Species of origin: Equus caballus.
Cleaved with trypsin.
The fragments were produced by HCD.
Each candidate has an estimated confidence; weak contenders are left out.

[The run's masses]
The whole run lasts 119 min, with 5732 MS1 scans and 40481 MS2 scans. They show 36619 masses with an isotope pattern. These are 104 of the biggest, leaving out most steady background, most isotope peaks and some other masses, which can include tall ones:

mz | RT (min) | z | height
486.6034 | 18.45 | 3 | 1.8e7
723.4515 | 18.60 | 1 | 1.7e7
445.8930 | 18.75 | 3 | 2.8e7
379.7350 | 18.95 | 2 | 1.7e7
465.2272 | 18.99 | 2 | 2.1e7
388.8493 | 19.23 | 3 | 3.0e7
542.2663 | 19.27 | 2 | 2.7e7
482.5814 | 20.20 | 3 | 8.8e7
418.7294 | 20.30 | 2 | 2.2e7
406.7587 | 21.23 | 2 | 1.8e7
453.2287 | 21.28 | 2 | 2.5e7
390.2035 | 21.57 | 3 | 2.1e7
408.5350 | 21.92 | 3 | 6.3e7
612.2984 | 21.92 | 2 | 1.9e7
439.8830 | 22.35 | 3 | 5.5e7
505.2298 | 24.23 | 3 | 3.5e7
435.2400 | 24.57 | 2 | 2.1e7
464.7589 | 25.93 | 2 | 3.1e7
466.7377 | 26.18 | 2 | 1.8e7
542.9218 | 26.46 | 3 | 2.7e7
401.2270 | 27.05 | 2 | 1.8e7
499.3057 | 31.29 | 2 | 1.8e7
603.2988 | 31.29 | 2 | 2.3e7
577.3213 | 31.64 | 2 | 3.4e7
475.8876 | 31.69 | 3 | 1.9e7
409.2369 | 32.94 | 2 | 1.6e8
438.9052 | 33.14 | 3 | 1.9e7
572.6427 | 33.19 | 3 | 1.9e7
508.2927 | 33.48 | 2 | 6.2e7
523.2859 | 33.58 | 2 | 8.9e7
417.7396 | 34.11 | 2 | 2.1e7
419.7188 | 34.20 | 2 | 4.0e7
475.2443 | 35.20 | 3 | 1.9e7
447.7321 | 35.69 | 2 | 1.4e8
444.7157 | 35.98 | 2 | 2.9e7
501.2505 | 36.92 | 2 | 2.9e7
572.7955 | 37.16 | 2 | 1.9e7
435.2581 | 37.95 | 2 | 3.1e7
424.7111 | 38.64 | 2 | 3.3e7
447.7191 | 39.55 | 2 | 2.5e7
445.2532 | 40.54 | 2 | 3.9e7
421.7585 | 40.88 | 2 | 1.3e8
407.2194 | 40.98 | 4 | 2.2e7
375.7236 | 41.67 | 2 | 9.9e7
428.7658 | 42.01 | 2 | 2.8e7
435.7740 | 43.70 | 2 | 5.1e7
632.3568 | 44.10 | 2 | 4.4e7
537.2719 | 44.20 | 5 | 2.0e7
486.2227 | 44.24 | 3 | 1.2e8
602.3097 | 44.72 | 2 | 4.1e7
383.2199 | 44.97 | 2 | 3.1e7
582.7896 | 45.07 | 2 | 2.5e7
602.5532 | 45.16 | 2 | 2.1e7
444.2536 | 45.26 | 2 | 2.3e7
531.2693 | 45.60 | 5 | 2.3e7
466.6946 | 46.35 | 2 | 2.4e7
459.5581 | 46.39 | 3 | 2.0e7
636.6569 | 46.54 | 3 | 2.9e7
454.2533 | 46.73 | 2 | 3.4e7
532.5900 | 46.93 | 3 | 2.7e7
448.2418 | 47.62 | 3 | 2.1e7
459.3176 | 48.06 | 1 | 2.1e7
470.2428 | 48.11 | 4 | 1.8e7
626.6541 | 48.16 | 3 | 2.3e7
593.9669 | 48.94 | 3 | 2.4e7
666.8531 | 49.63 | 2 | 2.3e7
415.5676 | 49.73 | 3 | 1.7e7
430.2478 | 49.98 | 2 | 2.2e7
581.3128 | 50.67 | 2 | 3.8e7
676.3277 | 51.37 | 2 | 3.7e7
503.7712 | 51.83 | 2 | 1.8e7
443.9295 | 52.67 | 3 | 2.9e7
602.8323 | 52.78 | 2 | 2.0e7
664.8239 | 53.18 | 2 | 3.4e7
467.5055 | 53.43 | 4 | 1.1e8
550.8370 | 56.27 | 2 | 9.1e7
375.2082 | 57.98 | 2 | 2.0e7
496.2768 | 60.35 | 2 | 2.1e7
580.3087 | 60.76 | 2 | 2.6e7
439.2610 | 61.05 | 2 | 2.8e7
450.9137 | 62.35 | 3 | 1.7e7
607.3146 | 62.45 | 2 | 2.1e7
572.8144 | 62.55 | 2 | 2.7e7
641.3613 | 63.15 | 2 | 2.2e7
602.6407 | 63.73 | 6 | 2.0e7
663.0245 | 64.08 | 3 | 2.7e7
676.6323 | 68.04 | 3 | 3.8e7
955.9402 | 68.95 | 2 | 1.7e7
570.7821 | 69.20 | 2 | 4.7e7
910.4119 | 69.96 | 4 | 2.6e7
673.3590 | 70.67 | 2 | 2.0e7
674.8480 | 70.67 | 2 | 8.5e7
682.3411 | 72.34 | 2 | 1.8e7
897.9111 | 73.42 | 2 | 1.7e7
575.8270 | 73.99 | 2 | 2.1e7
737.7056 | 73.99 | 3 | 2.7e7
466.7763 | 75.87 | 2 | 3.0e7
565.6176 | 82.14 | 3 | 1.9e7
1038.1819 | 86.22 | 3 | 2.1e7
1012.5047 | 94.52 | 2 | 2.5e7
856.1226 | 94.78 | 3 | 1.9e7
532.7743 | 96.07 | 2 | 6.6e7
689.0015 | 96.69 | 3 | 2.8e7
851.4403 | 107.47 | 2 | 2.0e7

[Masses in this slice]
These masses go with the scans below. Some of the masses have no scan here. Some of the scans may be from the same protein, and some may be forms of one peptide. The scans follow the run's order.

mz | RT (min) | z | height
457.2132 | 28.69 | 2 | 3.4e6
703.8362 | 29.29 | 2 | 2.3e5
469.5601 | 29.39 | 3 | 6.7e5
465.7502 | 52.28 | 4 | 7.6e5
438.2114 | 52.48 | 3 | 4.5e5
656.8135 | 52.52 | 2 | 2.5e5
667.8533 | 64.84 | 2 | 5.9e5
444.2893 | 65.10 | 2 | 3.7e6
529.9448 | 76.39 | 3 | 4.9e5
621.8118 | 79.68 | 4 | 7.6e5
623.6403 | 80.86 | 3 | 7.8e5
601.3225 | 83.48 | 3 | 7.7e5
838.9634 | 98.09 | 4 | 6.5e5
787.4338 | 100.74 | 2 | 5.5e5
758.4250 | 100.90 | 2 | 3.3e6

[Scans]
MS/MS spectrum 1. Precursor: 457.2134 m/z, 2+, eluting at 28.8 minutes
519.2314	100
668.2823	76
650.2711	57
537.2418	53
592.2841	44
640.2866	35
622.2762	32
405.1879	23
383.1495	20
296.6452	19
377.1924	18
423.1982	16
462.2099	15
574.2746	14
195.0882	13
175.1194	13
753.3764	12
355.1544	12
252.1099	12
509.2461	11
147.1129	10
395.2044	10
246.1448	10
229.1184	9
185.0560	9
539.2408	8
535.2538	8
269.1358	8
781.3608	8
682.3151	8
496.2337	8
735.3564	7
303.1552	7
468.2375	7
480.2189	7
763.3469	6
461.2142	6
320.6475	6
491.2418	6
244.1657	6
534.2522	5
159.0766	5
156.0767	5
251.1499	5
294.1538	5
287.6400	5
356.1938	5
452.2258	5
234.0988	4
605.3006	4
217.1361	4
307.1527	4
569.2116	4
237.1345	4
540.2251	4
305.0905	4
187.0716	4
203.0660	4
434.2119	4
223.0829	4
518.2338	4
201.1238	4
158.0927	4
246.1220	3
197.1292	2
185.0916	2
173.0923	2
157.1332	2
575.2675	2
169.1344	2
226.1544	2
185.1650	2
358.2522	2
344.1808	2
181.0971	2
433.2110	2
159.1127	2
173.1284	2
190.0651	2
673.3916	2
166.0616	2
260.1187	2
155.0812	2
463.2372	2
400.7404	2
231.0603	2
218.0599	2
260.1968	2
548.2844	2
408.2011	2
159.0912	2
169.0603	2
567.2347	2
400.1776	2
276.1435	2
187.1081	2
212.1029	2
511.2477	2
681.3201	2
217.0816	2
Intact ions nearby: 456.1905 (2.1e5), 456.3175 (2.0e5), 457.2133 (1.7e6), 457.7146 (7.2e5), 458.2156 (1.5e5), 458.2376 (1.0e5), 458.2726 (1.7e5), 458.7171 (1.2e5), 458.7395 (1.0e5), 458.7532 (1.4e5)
Match: EGVHGGMIN (prob. 0.98)
From: Profilin (PFN1, F6UJ33)
Interpreted peaks:
* 159.0766 = a2+
* 169.0603 = b2-H2O+
* 187.0716 = b2+
* 195.0882 = internal HG
* 212.1029 = b4++
* 229.1184 = y2-NH3+
* 237.1345 = internal VH
* 246.1448 = y2+
* 252.1099 = internal HGG
* 260.1187 = b6-H2O++
* 294.1538 = internal GVH
* 383.1495 = internal HGGM
* 395.2044 = a4+
* 405.1879 = b4-H2O+
* 423.1982 = b4+
* 452.2258 = a5+
* 462.2099 = b5-H2O+
* 480.2189 = b5+
* 509.2461 = a6+
* 519.2314 = b6-H2O+
* 537.2418 = b6+
* 640.2866 = a7+
* 650.2711 = b7-H2O+
* 668.2823 = b7+
* 753.3764 = a8+
* 781.3608 = b8+

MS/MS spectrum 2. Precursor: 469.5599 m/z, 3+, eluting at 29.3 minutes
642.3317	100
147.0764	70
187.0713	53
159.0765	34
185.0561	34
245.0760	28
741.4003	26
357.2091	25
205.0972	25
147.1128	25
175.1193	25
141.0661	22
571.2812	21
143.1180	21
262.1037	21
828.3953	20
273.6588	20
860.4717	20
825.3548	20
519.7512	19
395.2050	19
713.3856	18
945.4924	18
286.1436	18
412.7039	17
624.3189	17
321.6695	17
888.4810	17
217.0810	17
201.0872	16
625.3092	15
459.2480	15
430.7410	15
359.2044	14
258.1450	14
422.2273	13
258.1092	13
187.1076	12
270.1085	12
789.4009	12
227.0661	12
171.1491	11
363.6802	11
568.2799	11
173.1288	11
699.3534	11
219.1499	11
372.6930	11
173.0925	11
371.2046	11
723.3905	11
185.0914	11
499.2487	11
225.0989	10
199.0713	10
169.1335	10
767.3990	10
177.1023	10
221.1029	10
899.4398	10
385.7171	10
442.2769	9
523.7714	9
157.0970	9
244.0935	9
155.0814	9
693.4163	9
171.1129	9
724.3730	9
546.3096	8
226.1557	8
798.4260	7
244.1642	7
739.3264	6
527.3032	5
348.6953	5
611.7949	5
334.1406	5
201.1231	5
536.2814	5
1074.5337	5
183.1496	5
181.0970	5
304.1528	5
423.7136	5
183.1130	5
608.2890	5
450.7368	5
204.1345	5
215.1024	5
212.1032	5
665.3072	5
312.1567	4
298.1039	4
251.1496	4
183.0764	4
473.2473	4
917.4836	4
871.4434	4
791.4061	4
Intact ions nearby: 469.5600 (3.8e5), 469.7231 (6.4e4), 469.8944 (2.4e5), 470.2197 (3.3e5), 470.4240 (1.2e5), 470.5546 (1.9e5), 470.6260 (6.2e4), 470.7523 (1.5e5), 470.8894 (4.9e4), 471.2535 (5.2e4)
Match: RKQNDVFGEADQ (prob. 0.99)
From: Rab GDP dissociation inhibitor (GDI1, A0A3Q2HND7)
Interpreted peaks:
* 147.0764 = y1+
* 244.0935 = y2-H2O+
* 245.0760 = y2-NH3+
* 258.1092 = internal GEA
* 262.1037 = y2+
* 321.6695 = b5++
* 334.1406 = internal FGE
* 371.2046 = b6++
* 473.2473 = b8++
* 527.3032 = b4+
* 624.3189 = b5-H2O+
* 625.3092 = b5-NH3+
* 642.3317 = b5+
* 723.3905 = b6-H2O+
* 724.3730 = b6-NH3+
* 741.4003 = b6+
* 871.4434 = b7-NH3+
* 945.4924 = b8+
* 1074.5337 = b9+

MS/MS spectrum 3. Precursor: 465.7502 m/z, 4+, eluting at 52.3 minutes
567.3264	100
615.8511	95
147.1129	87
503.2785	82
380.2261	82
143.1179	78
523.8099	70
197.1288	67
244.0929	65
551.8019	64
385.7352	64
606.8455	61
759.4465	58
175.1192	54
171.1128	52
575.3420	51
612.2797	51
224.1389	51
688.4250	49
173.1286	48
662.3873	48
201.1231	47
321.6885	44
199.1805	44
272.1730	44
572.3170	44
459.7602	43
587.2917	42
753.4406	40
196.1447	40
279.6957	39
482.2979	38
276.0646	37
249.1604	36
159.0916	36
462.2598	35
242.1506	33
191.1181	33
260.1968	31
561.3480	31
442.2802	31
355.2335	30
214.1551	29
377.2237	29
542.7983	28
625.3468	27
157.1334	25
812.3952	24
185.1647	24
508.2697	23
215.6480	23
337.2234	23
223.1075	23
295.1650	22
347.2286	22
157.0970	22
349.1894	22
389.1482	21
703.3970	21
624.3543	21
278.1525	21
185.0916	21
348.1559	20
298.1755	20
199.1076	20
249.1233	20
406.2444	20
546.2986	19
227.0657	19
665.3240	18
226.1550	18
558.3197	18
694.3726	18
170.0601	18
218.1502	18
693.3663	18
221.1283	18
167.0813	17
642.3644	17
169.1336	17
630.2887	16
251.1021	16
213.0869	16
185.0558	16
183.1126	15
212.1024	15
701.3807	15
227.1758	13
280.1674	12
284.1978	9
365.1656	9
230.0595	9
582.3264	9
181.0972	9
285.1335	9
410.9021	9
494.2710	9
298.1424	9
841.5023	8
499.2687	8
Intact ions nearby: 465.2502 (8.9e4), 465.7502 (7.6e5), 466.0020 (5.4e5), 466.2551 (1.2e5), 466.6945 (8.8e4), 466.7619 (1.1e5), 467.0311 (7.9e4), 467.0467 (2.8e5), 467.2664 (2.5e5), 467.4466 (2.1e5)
Match: QLIC(cam)DPSYIPDRVRK (prob. 0.99)
From: Rab GDP dissociation inhibitor (GDI1, A0A3Q2HND7)
Interpreted peaks:
* 147.1129 = y1+
* 214.1551 = a2+
* 224.1389 = b2-H2O+
* 242.1506 = b2+
* 279.6957 = y4++
* 337.2234 = b3-H2O+
* 348.1559 = internal PSY
* 355.2335 = b3+
* 377.2237 = y6-NH3++
* 385.7352 = y6++
* 389.1482 = internal IC(cam)D
* 410.9021 = y10+++
* 442.2802 = y7++
* 523.8099 = y8++
* 558.3197 = y9-H2O++
* 567.3264 = y9++
* 606.8455 = y10-H2O++
* 612.2797 = b5-H2O+
* 615.8511 = y10++
* 624.3543 = internal PDRVR
* 630.2887 = b5+
* 753.4406 = y6-NH3+

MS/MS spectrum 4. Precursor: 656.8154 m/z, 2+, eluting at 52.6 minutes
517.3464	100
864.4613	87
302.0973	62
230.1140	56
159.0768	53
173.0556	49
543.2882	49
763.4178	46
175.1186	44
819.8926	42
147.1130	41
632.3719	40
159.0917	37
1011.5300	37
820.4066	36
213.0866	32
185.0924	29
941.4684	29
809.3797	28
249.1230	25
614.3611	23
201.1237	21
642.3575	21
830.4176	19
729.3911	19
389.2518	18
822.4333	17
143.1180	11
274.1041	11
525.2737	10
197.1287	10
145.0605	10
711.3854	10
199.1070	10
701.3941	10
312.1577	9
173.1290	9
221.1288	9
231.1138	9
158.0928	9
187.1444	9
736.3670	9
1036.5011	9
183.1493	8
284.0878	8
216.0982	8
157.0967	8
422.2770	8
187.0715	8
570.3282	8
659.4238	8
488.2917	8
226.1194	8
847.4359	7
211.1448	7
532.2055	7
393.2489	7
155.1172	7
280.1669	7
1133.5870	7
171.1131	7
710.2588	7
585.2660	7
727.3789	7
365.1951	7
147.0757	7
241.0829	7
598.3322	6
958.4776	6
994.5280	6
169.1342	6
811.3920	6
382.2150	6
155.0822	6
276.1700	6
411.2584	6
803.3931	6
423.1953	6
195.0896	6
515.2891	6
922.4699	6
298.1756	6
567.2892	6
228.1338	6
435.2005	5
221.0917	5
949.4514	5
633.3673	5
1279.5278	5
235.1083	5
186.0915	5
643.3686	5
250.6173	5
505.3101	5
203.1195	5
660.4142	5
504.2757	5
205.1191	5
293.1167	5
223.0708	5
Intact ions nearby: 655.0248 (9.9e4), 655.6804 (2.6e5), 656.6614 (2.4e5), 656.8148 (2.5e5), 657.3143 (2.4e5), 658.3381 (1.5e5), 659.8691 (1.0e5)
Match: DGEFTMDLRTK (prob. 0.99)
From: Profilin (PFN1, F6UJ33)
Interpreted peaks:
* 145.0605 = a2+
* 147.1130 = y1+
* 173.0556 = b2+
* 274.1041 = a3+
* 284.0878 = b3-H2O+
* 302.0973 = b3+
* 382.2150 = y6++
* 517.3464 = y4+
* 532.2055 = b5-H2O+
* 614.3611 = y5-H2O+
* 632.3719 = y5+
* 763.4178 = y6+
* 847.4359 = y7-NH3+
* 864.4613 = y7+
* 1011.5300 = y8+

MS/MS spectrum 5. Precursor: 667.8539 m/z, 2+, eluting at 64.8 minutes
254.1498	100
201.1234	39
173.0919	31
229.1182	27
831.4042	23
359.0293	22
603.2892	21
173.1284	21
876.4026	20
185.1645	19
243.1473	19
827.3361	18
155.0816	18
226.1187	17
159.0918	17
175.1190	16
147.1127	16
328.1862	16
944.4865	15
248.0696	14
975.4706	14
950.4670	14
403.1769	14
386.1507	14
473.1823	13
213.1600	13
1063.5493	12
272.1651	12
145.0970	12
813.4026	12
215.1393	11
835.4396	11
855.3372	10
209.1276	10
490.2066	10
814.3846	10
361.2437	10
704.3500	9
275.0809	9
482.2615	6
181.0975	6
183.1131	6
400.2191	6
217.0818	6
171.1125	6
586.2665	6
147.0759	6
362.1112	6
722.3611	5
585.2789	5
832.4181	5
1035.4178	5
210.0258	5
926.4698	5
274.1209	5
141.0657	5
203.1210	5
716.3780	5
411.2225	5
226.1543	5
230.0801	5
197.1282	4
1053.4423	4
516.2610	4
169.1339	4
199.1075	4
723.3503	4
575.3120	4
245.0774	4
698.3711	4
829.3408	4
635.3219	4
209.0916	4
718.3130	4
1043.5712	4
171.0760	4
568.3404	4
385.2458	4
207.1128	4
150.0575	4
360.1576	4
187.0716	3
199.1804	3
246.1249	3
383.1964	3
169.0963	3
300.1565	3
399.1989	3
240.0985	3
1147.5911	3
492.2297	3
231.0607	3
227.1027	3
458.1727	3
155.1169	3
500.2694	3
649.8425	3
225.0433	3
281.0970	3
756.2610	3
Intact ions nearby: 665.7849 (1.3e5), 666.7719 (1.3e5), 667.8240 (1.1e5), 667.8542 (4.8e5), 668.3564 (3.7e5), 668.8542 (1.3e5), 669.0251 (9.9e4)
Match: ATVLDLSC(cam)NKLT (prob. 0.99)
From: Leucine-rich repeat-containing protein 59 (LRRC59, F6QIV1)
Interpreted peaks:
* 145.0970 = a2+
* 155.0816 = b2-H2O+
* 173.0919 = b2+
* 215.1393 = y2-H2O+
* 254.1498 = b3-H2O+
* 272.1651 = b3+
* 328.1862 = internal VLD
* 361.2437 = y3+
* 385.2458 = b4+
* 403.1769 = internal C(cam)NK
* 482.2615 = b5-H2O+
* 490.2066 = internal SC(cam)NK
* 500.2694 = b5+
* 516.2610 = internal C(cam)NKL
* 635.3219 = y5+
* 704.3500 = y6-H2O+
* 722.3611 = y6+
* 835.4396 = y7+
* 950.4670 = y8+
* 1063.5493 = y9+

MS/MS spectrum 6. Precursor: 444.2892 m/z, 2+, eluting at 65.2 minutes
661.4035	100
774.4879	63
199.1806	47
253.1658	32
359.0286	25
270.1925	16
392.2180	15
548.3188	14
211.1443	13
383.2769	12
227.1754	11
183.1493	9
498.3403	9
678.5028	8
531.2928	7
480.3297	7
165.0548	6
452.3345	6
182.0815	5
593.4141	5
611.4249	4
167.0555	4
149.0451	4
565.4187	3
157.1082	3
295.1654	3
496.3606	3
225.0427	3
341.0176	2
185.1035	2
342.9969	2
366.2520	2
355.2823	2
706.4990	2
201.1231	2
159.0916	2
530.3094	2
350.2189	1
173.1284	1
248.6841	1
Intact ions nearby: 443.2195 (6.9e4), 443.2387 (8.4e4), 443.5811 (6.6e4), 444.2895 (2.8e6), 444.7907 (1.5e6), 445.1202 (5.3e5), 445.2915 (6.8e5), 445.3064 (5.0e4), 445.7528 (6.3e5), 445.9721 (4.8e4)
Match: no peptide assigned

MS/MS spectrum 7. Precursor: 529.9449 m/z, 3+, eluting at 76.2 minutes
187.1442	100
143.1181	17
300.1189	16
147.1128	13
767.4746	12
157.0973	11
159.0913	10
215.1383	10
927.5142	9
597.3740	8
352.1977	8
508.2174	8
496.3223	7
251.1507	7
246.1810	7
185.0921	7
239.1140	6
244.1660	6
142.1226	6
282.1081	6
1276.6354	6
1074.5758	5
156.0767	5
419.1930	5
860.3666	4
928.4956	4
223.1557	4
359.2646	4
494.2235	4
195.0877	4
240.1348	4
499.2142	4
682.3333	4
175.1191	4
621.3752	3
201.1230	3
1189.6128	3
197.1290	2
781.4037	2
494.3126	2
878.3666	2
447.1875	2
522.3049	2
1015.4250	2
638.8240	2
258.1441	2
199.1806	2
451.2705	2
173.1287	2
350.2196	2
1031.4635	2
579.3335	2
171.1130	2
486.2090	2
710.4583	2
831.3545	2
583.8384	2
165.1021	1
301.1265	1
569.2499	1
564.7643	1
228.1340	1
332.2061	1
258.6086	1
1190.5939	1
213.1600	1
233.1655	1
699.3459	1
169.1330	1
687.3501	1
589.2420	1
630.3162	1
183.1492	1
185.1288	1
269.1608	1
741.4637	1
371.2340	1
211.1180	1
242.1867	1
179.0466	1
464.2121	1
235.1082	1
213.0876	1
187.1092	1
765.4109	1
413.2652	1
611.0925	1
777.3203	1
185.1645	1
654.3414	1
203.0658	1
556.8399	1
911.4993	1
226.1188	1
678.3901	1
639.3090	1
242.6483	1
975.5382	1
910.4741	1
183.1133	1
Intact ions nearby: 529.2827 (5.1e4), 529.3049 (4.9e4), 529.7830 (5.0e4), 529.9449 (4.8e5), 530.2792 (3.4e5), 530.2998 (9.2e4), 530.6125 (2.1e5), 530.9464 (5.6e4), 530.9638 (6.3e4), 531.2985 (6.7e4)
Match: TLPSDFC(cam)GLTHLVK (prob. 0.99)
From: Leucine-rich repeat-containing protein 59 (LRRC59, F6QIV1)
Interpreted peaks:
* 143.1181 = internal GL-CO
* 147.1128 = y1+
* 157.0973 = internal PS-CO
* 171.1130 = internal GL
* 185.0921 = internal PS
* 185.1645 = internal LV-CO
* 187.1442 = a2+
* 197.1290 = b2-H2O+
* 203.0658 = internal SD
* 211.1180 = internal TH-CO
* 213.1600 = internal LV
* 215.1383 = b2+
* 223.1557 = internal HL-CO
* 239.1140 = internal TH
* 246.1810 = y2+
* 251.1507 = internal HL
* 282.1081 = internal PSD-H2O
* 300.1189 = internal PSD
* 350.2196 = internal HLV
* 352.1977 = internal LTH
* 359.2646 = y3+
* 447.1875 = internal PSDF
* 496.3223 = y4+
* 597.3740 = y5+
* 630.3162 = y11-NH3++
* 638.8240 = y11++
* 687.3501 = y12++
* 710.4583 = y6+
* 767.4746 = y7+
* 860.3666 = b8-H2O+
* 878.3666 = b8+
* 910.4741 = y8-NH3+
* 927.5142 = y8+
* 1074.5758 = y9+
* 1189.6128 = y10+
* 1276.6354 = y11+

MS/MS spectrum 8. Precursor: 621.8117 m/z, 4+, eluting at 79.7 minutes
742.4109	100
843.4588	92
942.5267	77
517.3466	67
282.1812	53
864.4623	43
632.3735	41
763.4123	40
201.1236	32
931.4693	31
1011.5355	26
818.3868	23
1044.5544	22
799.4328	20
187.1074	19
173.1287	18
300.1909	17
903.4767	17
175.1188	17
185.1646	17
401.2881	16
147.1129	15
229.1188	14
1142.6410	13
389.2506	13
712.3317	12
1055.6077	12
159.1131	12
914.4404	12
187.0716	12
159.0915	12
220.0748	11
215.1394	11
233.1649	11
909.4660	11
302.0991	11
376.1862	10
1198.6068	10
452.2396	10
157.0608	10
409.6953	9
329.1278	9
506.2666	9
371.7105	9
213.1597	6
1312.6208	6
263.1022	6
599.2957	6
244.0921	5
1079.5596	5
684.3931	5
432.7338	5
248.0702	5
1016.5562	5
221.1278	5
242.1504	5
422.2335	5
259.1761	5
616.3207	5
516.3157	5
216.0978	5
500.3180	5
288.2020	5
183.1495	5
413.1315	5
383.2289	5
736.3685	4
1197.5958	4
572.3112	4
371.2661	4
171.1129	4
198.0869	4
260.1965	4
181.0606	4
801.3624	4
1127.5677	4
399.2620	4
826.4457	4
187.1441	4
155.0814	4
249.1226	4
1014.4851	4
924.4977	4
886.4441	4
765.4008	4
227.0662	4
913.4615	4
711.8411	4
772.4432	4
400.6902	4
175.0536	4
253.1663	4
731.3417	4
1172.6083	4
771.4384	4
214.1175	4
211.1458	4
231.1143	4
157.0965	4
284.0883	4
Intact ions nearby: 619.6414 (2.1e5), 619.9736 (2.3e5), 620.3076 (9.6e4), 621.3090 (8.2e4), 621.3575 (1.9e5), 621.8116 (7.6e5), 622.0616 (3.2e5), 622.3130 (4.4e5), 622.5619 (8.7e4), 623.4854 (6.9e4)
Compared with scan 4, this peptide measures about 1171.60 Da heavier. The peaks in common include scan 4's y1+, y4+, y5+, y6+, y7+ and y8+.
Match: C(cam)SVIRDSLLQDGEFTMDLRTK (prob. 0.99)
From: Profilin (PFN1, F6UJ33)
Interpreted peaks:
* 147.1129 = y1+
* 220.0748 = a2+
* 248.0702 = b2+
* 259.1761 = y4++
* 282.1812 = internal SVI-H2O
* 284.0883 = internal DGE-H2O
* 300.1909 = internal SVI
* 302.0991 = internal DGE
* 329.1278 = b3-H2O+
* 400.6902 = b7-H2O++
* 409.6953 = b7++
* 432.7338 = y7++
* 500.3180 = y4-NH3+
* 506.2666 = y8++
* 517.3466 = y4+
* 599.2957 = y10++
* 616.3207 = b5+
* 632.3735 = y5+
* 711.8411 = y12-H2O++
* 712.3317 = y12-NH3++
* 763.4123 = y6+
* 801.3624 = b7-NH3+
* 818.3868 = b7+
* 864.4623 = y7+
* 903.4767 = a8+
* 913.4615 = b8-H2O+
* 914.4404 = b8-NH3+
* 931.4693 = b8+
* 1011.5355 = y8+
* 1016.5562 = a9+
* 1044.5544 = b9+
* 1172.6083 = b10+
* 1197.5958 = y10+
* 1312.6208 = y11+

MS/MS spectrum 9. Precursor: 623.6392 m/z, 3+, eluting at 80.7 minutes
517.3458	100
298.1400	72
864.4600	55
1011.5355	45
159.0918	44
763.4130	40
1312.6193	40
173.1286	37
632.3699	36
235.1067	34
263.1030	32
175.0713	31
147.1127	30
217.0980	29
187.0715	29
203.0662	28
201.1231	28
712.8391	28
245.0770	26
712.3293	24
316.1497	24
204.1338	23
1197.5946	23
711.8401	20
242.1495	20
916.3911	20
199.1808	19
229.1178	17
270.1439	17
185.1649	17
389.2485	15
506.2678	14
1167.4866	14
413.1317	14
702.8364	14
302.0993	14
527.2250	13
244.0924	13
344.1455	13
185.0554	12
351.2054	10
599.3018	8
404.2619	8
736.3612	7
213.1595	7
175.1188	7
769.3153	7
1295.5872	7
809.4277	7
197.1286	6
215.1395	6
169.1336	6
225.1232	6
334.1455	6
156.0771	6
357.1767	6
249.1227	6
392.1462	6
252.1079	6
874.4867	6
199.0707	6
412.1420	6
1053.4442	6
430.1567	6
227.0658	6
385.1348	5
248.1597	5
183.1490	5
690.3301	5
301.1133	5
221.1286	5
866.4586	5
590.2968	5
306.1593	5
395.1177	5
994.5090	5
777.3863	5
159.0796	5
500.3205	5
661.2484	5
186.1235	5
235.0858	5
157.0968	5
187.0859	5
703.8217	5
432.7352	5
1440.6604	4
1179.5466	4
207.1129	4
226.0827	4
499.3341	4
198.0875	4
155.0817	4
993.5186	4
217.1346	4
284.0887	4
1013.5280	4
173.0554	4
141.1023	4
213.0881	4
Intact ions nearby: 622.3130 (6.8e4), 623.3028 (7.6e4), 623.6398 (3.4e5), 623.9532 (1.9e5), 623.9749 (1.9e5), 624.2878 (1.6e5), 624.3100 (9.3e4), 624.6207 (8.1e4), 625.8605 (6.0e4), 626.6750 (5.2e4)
Compared with scan 4, this peptide measures about 556.28 Da heavier. Shared peaks include scan 4's y1+, y4+, y5+, y6+, y7+ and y8+.
Match: DSLLQDGEFTMDLRTK (prob. 0.99)
From: Profilin (PFN1, F6UJ33)
Interpreted peaks:
* 147.1127 = y1+
* 173.0554 = internal DG
* 173.1286 = internal SL-CO
* 175.0713 = a2+
* 185.0554 = b2-H2O+
* 187.0715 = internal GE
* 201.1231 = internal SL
* 203.0662 = b2+
* 221.1286 = internal FT-CO
* 229.1178 = internal DL
* 242.1495 = internal LQ
* 244.0924 = internal QD
* 248.1597 = y2+
* 249.1227 = internal FT
* 284.0887 = internal DGE-H2O
* 298.1400 = b3-H2O+
* 301.1133 = internal QDG
* 302.0993 = internal DGE
* 316.1497 = b3+
* 357.1767 = internal LQD
* 404.2619 = y3+
* 430.1567 = internal QDGE
* 432.7352 = y7++
* 499.3341 = y4-H2O+
* 500.3205 = y4-NH3+
* 506.2678 = y8++
* 517.3458 = y4+
* 590.2968 = y10-H2O++
* 599.3018 = y10++
* 632.3699 = y5+
* 711.8401 = y12-H2O++
* 712.3293 = y12-NH3++
* 763.4130 = y6+
* 777.3863 = y13++
* 864.4600 = y7+
* 993.5186 = y8-H2O+
* 994.5090 = y8-NH3+
* 1011.5355 = y8+
* 1197.5946 = y10+
* 1295.5872 = y11-NH3+
* 1312.6193 = y11+

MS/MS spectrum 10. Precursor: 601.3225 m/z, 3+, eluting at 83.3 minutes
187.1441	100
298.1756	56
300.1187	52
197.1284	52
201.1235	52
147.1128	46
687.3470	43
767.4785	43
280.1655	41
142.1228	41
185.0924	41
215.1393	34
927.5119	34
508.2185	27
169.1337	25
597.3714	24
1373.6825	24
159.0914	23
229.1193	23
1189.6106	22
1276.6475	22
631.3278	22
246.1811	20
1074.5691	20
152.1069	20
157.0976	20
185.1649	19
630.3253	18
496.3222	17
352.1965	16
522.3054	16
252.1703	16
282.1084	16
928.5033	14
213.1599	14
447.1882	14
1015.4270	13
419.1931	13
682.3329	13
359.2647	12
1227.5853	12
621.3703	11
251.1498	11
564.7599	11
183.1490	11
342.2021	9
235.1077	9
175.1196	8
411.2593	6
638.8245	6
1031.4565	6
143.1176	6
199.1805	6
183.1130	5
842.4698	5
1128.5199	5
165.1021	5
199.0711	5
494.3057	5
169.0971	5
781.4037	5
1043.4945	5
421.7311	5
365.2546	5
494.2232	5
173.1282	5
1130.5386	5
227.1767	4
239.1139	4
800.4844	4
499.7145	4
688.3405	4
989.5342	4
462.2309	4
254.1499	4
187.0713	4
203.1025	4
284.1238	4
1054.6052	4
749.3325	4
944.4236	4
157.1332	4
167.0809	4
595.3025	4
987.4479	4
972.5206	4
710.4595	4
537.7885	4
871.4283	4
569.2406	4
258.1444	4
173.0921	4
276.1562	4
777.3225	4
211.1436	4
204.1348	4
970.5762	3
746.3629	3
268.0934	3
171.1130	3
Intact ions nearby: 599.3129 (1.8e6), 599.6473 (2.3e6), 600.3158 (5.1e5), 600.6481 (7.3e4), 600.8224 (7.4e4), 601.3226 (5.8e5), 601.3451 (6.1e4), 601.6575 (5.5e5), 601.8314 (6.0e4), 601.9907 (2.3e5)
Relative to scan 7, the neutral mass is about 214.13 Da heavier. Shared peaks include that scan's y6+, y7+, y8+, y9+, y10+, y11+, y11++ and y12++.
Match: LTTLPSDFC(cam)GLTHLVK (prob. 0.99)
From: Leucine-rich repeat-containing protein 59 (LRRC59, F6QIV1)
Interpreted peaks:
* 143.1176 = internal GL-CO
* 147.1128 = y1+
* 157.0976 = internal PS-CO
* 167.0809 = internal PS-H2O
* 171.1130 = internal GL
* 183.1490 = internal LP-CO
* 185.0924 = internal PS
* 185.1649 = internal LV-CO
* 187.1441 = a2+
* 197.1284 = b2-H2O+
* 203.1025 = internal TT
* 211.1436 = internal LP
* 213.1599 = internal LV
* 215.1393 = b2+
* 239.1139 = internal TH
* 246.1811 = y2+
* 251.1498 = internal HL
* 282.1084 = internal PSD-H2O
* 298.1756 = b3-H2O+
* 300.1187 = internal PSD
* 352.1965 = internal LTH
* 359.2647 = y3+
* 411.2593 = b4-H2O+
* 447.1882 = internal PSDF
* 496.3222 = y4+
* 537.7885 = y9++
* 595.3025 = y10++
* 597.3714 = y5+
* 638.8245 = y11++
* 687.3470 = y12++
* 710.4595 = y6+
* 767.4785 = y7+
* 927.5119 = y8+
* 1074.5691 = y9+
* 1189.6106 = y10+
* 1276.6475 = y11+
* 1373.6825 = y12+

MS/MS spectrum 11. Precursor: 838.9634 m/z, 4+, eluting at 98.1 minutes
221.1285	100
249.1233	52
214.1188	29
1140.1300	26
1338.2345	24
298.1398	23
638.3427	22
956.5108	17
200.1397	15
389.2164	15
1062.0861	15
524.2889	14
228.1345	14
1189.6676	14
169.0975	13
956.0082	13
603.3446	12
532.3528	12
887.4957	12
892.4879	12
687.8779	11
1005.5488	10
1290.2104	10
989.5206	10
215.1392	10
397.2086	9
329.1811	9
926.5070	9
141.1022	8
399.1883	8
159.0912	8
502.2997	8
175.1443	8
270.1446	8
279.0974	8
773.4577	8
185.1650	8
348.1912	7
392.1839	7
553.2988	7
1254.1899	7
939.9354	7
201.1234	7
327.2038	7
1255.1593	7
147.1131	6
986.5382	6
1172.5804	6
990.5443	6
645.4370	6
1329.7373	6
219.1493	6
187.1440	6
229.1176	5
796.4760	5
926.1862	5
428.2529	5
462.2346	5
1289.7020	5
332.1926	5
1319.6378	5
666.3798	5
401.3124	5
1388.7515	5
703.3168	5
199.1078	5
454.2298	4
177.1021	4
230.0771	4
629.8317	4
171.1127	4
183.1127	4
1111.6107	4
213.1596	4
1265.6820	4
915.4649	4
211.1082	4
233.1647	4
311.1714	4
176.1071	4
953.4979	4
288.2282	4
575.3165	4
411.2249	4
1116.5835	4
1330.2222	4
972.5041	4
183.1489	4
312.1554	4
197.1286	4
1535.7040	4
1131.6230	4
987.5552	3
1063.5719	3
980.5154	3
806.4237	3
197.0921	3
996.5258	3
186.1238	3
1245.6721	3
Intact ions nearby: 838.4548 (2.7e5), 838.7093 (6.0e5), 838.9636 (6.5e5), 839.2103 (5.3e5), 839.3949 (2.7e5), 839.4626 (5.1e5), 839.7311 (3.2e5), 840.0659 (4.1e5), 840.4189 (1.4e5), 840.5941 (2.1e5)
Match: TFVNITPAEVGVLVGKDRSSFFVNGLTLGGQK selected as M+2 (prob. 0.99)
From: Profilin (PFN1, F6UJ33)
Interpreted peaks:
* 141.1022 = internal PA-CO
* 147.1131 = y1+
* 169.0975 = internal PA
* 171.1127 = internal GL
* 185.1650 = internal VL-CO
* 186.1238 = internal GK
* 187.1440 = internal IT-CO
* 197.1286 = internal IT-H2O
* 199.1078 = internal TP
* 200.1397 = internal NI-CO
* 201.1234 = internal EV-CO
* 211.1082 = internal EV-H2O
* 213.1596 = internal VL
* 214.1188 = internal VN
* 215.1392 = internal IT
* 221.1285 = a2+
* 228.1345 = internal NI
* 229.1176 = internal EV
* 249.1233 = b2+
* 270.1446 = internal TPA
* 298.1398 = internal PAE
* 311.1714 = internal NIT-H2O
* 327.2038 = internal VNI
* 329.1811 = internal NIT
* 332.1926 = y3+
* 348.1912 = b3+
* 389.2164 = y4+
* 397.2086 = internal PAEV
* 399.1883 = internal TPAE
* 428.2529 = internal VNIT
* 454.2298 = internal PAEVG
* 462.2346 = b4+
* 502.2997 = y5+
* 553.2988 = internal PAEVGV
* 575.3165 = b5+
* 603.3446 = y6+
* 773.4577 = y8+
* 887.4957 = y9+
* 892.4879 = y26+++
* 926.1862 = y27+++
* 956.0082 = y18++
* 956.5108 = y18++ 13C
* 996.5258 = y19-H2O++
* 1005.5488 = y19++
* 1062.0861 = y20++
* 1111.6107 = y21++
* 1131.6230 = y22-NH3++
* 1140.1300 = y22++
* 1189.6676 = y23++
* 1245.6721 = y24-NH3++
* 1254.1899 = y24++
* 1289.7020 = b24++
* 1290.2104 = b24++ 13C
* 1329.7373 = y26-NH3++
* 1338.2345 = y26++
* 1388.7515 = y27++

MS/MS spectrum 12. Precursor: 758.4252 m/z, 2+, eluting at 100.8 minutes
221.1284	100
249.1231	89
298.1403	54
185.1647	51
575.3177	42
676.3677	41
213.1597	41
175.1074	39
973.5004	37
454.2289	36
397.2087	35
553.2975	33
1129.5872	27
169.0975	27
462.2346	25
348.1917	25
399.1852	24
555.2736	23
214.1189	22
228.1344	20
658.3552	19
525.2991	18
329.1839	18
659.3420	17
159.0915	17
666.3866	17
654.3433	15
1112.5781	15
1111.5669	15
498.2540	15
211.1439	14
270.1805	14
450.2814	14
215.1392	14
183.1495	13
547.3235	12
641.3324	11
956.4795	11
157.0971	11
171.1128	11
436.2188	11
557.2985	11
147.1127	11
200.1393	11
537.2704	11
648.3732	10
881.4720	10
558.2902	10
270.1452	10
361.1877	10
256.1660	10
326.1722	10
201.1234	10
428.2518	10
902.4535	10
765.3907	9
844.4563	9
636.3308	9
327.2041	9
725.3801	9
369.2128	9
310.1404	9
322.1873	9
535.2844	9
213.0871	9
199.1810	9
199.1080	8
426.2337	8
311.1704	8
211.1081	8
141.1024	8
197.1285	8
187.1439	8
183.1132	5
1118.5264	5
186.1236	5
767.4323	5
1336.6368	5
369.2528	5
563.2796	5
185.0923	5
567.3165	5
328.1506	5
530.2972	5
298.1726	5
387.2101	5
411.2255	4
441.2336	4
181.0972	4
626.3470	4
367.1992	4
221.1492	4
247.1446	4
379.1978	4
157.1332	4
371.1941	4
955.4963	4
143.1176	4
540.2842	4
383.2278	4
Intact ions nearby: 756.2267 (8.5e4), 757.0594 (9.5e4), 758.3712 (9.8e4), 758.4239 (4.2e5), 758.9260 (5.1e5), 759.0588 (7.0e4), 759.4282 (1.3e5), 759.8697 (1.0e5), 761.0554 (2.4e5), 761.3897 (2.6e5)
Match: TFVNITPAEVGVLVG (prob. 0.99)
From: Profilin (PFN1, F6UJ33)
Interpreted peaks:
* 157.0971 = y2-H2O+
* 175.1074 = y2+
* 221.1284 = a2+
* 249.1231 = b2+
* 256.1660 = internal VGV
* 270.1452 = internal TPA
* 270.1805 = y3-H2O+
* 298.1403 = internal PAE
* 311.1704 = internal NIT-H2O
* 327.2041 = internal VNI
* 329.1839 = internal NIT
* 348.1917 = b3+
* 361.1877 = internal FVN
* 383.2278 = internal ITPA
* 397.2087 = internal PAEV
* 399.1852 = internal TPAE
* 426.2337 = internal NITP
* 428.2518 = internal VNIT
* 454.2289 = internal PAEVG
* 462.2346 = b4+
* 547.3235 = a5+
* 553.2975 = internal PAEVGV
* 558.2902 = b5-NH3+
* 575.3177 = b5+
* 648.3732 = a6+
* 658.3552 = b6-H2O+
* 659.3420 = b6-NH3+
* 676.3677 = b6+
* 844.4563 = b8+
* 955.4963 = b9-H2O+
* 956.4795 = b9-NH3+
* 973.5004 = b9+
* 1129.5872 = b11+

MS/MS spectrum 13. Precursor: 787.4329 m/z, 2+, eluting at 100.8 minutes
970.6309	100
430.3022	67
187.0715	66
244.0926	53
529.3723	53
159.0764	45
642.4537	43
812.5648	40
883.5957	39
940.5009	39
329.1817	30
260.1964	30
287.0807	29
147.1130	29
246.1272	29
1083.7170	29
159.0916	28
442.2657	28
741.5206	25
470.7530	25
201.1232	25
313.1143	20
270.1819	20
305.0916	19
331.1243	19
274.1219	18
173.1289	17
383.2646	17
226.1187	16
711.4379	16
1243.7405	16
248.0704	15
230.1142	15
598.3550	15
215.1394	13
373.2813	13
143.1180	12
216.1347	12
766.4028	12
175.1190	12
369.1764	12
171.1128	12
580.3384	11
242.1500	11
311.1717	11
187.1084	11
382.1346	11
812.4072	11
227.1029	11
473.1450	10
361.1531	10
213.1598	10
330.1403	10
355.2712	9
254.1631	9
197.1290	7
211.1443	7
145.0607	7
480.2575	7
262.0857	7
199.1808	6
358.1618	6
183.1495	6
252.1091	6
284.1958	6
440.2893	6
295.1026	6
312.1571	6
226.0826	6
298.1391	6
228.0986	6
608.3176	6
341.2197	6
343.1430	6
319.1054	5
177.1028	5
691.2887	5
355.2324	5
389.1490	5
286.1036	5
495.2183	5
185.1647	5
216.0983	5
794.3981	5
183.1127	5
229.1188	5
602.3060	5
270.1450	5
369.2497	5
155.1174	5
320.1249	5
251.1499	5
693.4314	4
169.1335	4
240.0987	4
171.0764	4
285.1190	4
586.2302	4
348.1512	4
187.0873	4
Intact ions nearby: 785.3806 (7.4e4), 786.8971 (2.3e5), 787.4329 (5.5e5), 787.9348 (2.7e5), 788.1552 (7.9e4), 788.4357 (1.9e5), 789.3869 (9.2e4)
Match: DAGSC(cam)LSAAVIVGLLK (prob. 0.99)
From: D-3-phosphoglycerate dehydrogenase (PHGDH, F7A9G6)
Interpreted peaks:
* 143.1180 = internal AV-CO
* 145.0607 = internal GS
* 147.1130 = y1+
* 159.0764 = a2+
* 171.1128 = internal AV
* 173.1289 = internal LS-CO
* 183.1127 = internal LS-H2O
* 185.1647 = internal VI-CO
* 187.0715 = b2+
* 201.1232 = internal LS
* 213.1598 = internal VI
* 216.0983 = a3+
* 226.0826 = b3-H2O+
* 230.1142 = internal SAA
* 242.1500 = internal AAV
* 244.0926 = b3+
* 246.1272 = internal C(cam)L-CO
* 248.0704 = internal SC(cam)
* 260.1964 = y2+
* 270.1819 = internal IVG
* 274.1219 = internal C(cam)L
* 284.1958 = internal AVI
* 287.0807 = internal GSC(cam)-H2O
* 305.0916 = internal GSC(cam)
* 313.1143 = b4-H2O+
* 329.1817 = internal SAAV
* 331.1243 = b4+
* 343.1430 = internal SC(cam)L-H2O
* 355.2324 = internal AAVI
* 355.2712 = y3-H2O+
* 361.1531 = internal SC(cam)L
* 369.2497 = internal VIVG
* 373.2813 = y3+
* 383.2646 = internal AVIV
* 430.3022 = y4+
* 473.1450 = b5-H2O+
* 529.3723 = y5+
* 586.2302 = b6-H2O+
* 642.4537 = y6+
* 741.5206 = y7+
* 812.5648 = y8+
* 883.5957 = y9+
* 970.6309 = y10+
* 1083.7170 = y11+
* 1243.7405 = y12+

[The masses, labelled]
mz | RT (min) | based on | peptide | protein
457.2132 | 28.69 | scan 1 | EGVHGGMIN | PFN1
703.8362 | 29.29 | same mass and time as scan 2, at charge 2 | RKQNDVFGEADQ | GDI1
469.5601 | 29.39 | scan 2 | RKQNDVFGEADQ | GDI1
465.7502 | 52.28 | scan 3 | QLIC(cam)DPSYIPDRVRK | GDI1
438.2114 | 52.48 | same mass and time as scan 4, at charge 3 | DGEFTMDLRTK | PFN1
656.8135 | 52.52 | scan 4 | DGEFTMDLRTK | PFN1
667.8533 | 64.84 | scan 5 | ATVLDLSC(cam)NKLT | LRRC59
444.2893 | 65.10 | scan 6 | not assigned | -
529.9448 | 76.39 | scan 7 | TLPSDFC(cam)GLTHLVK | LRRC59
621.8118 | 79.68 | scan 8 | C(cam)SVIRDSLLQDGEFTMDLRTK | PFN1
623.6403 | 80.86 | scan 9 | DSLLQDGEFTMDLRTK | PFN1
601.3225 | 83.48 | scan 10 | LTTLPSDFC(cam)GLTHLVK | LRRC59
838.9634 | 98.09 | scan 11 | TFVNITPAEVGVLVGKDRSSFFVNGLTLGGQK selected as M+2 | PFN1
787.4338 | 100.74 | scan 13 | DAGSC(cam)LSAAVIVGLLK | PHGDH
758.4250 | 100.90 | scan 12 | TFVNITPAEVGVLVG | PFN1

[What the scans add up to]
- Scans 1, 4, 8, 9, 11 and 12: 6 peptides of Profilin (PFN1, F6UJ33). These scans cover residues 119-171 and 197-205 of its 209 residues.
- Scans 2 and 3: 2 peptides of Rab GDP dissociation inhibitor (GDI1, A0A3Q2HND7). These scans cover residues 406-420 and 563-574 of its 574 residues.
- Scans 5, 7 and 10: 3 peptides of Leucine-rich repeat-containing protein 59 (LRRC59, F6QIV1). These scans cover residues 41-66 of its 306 residues.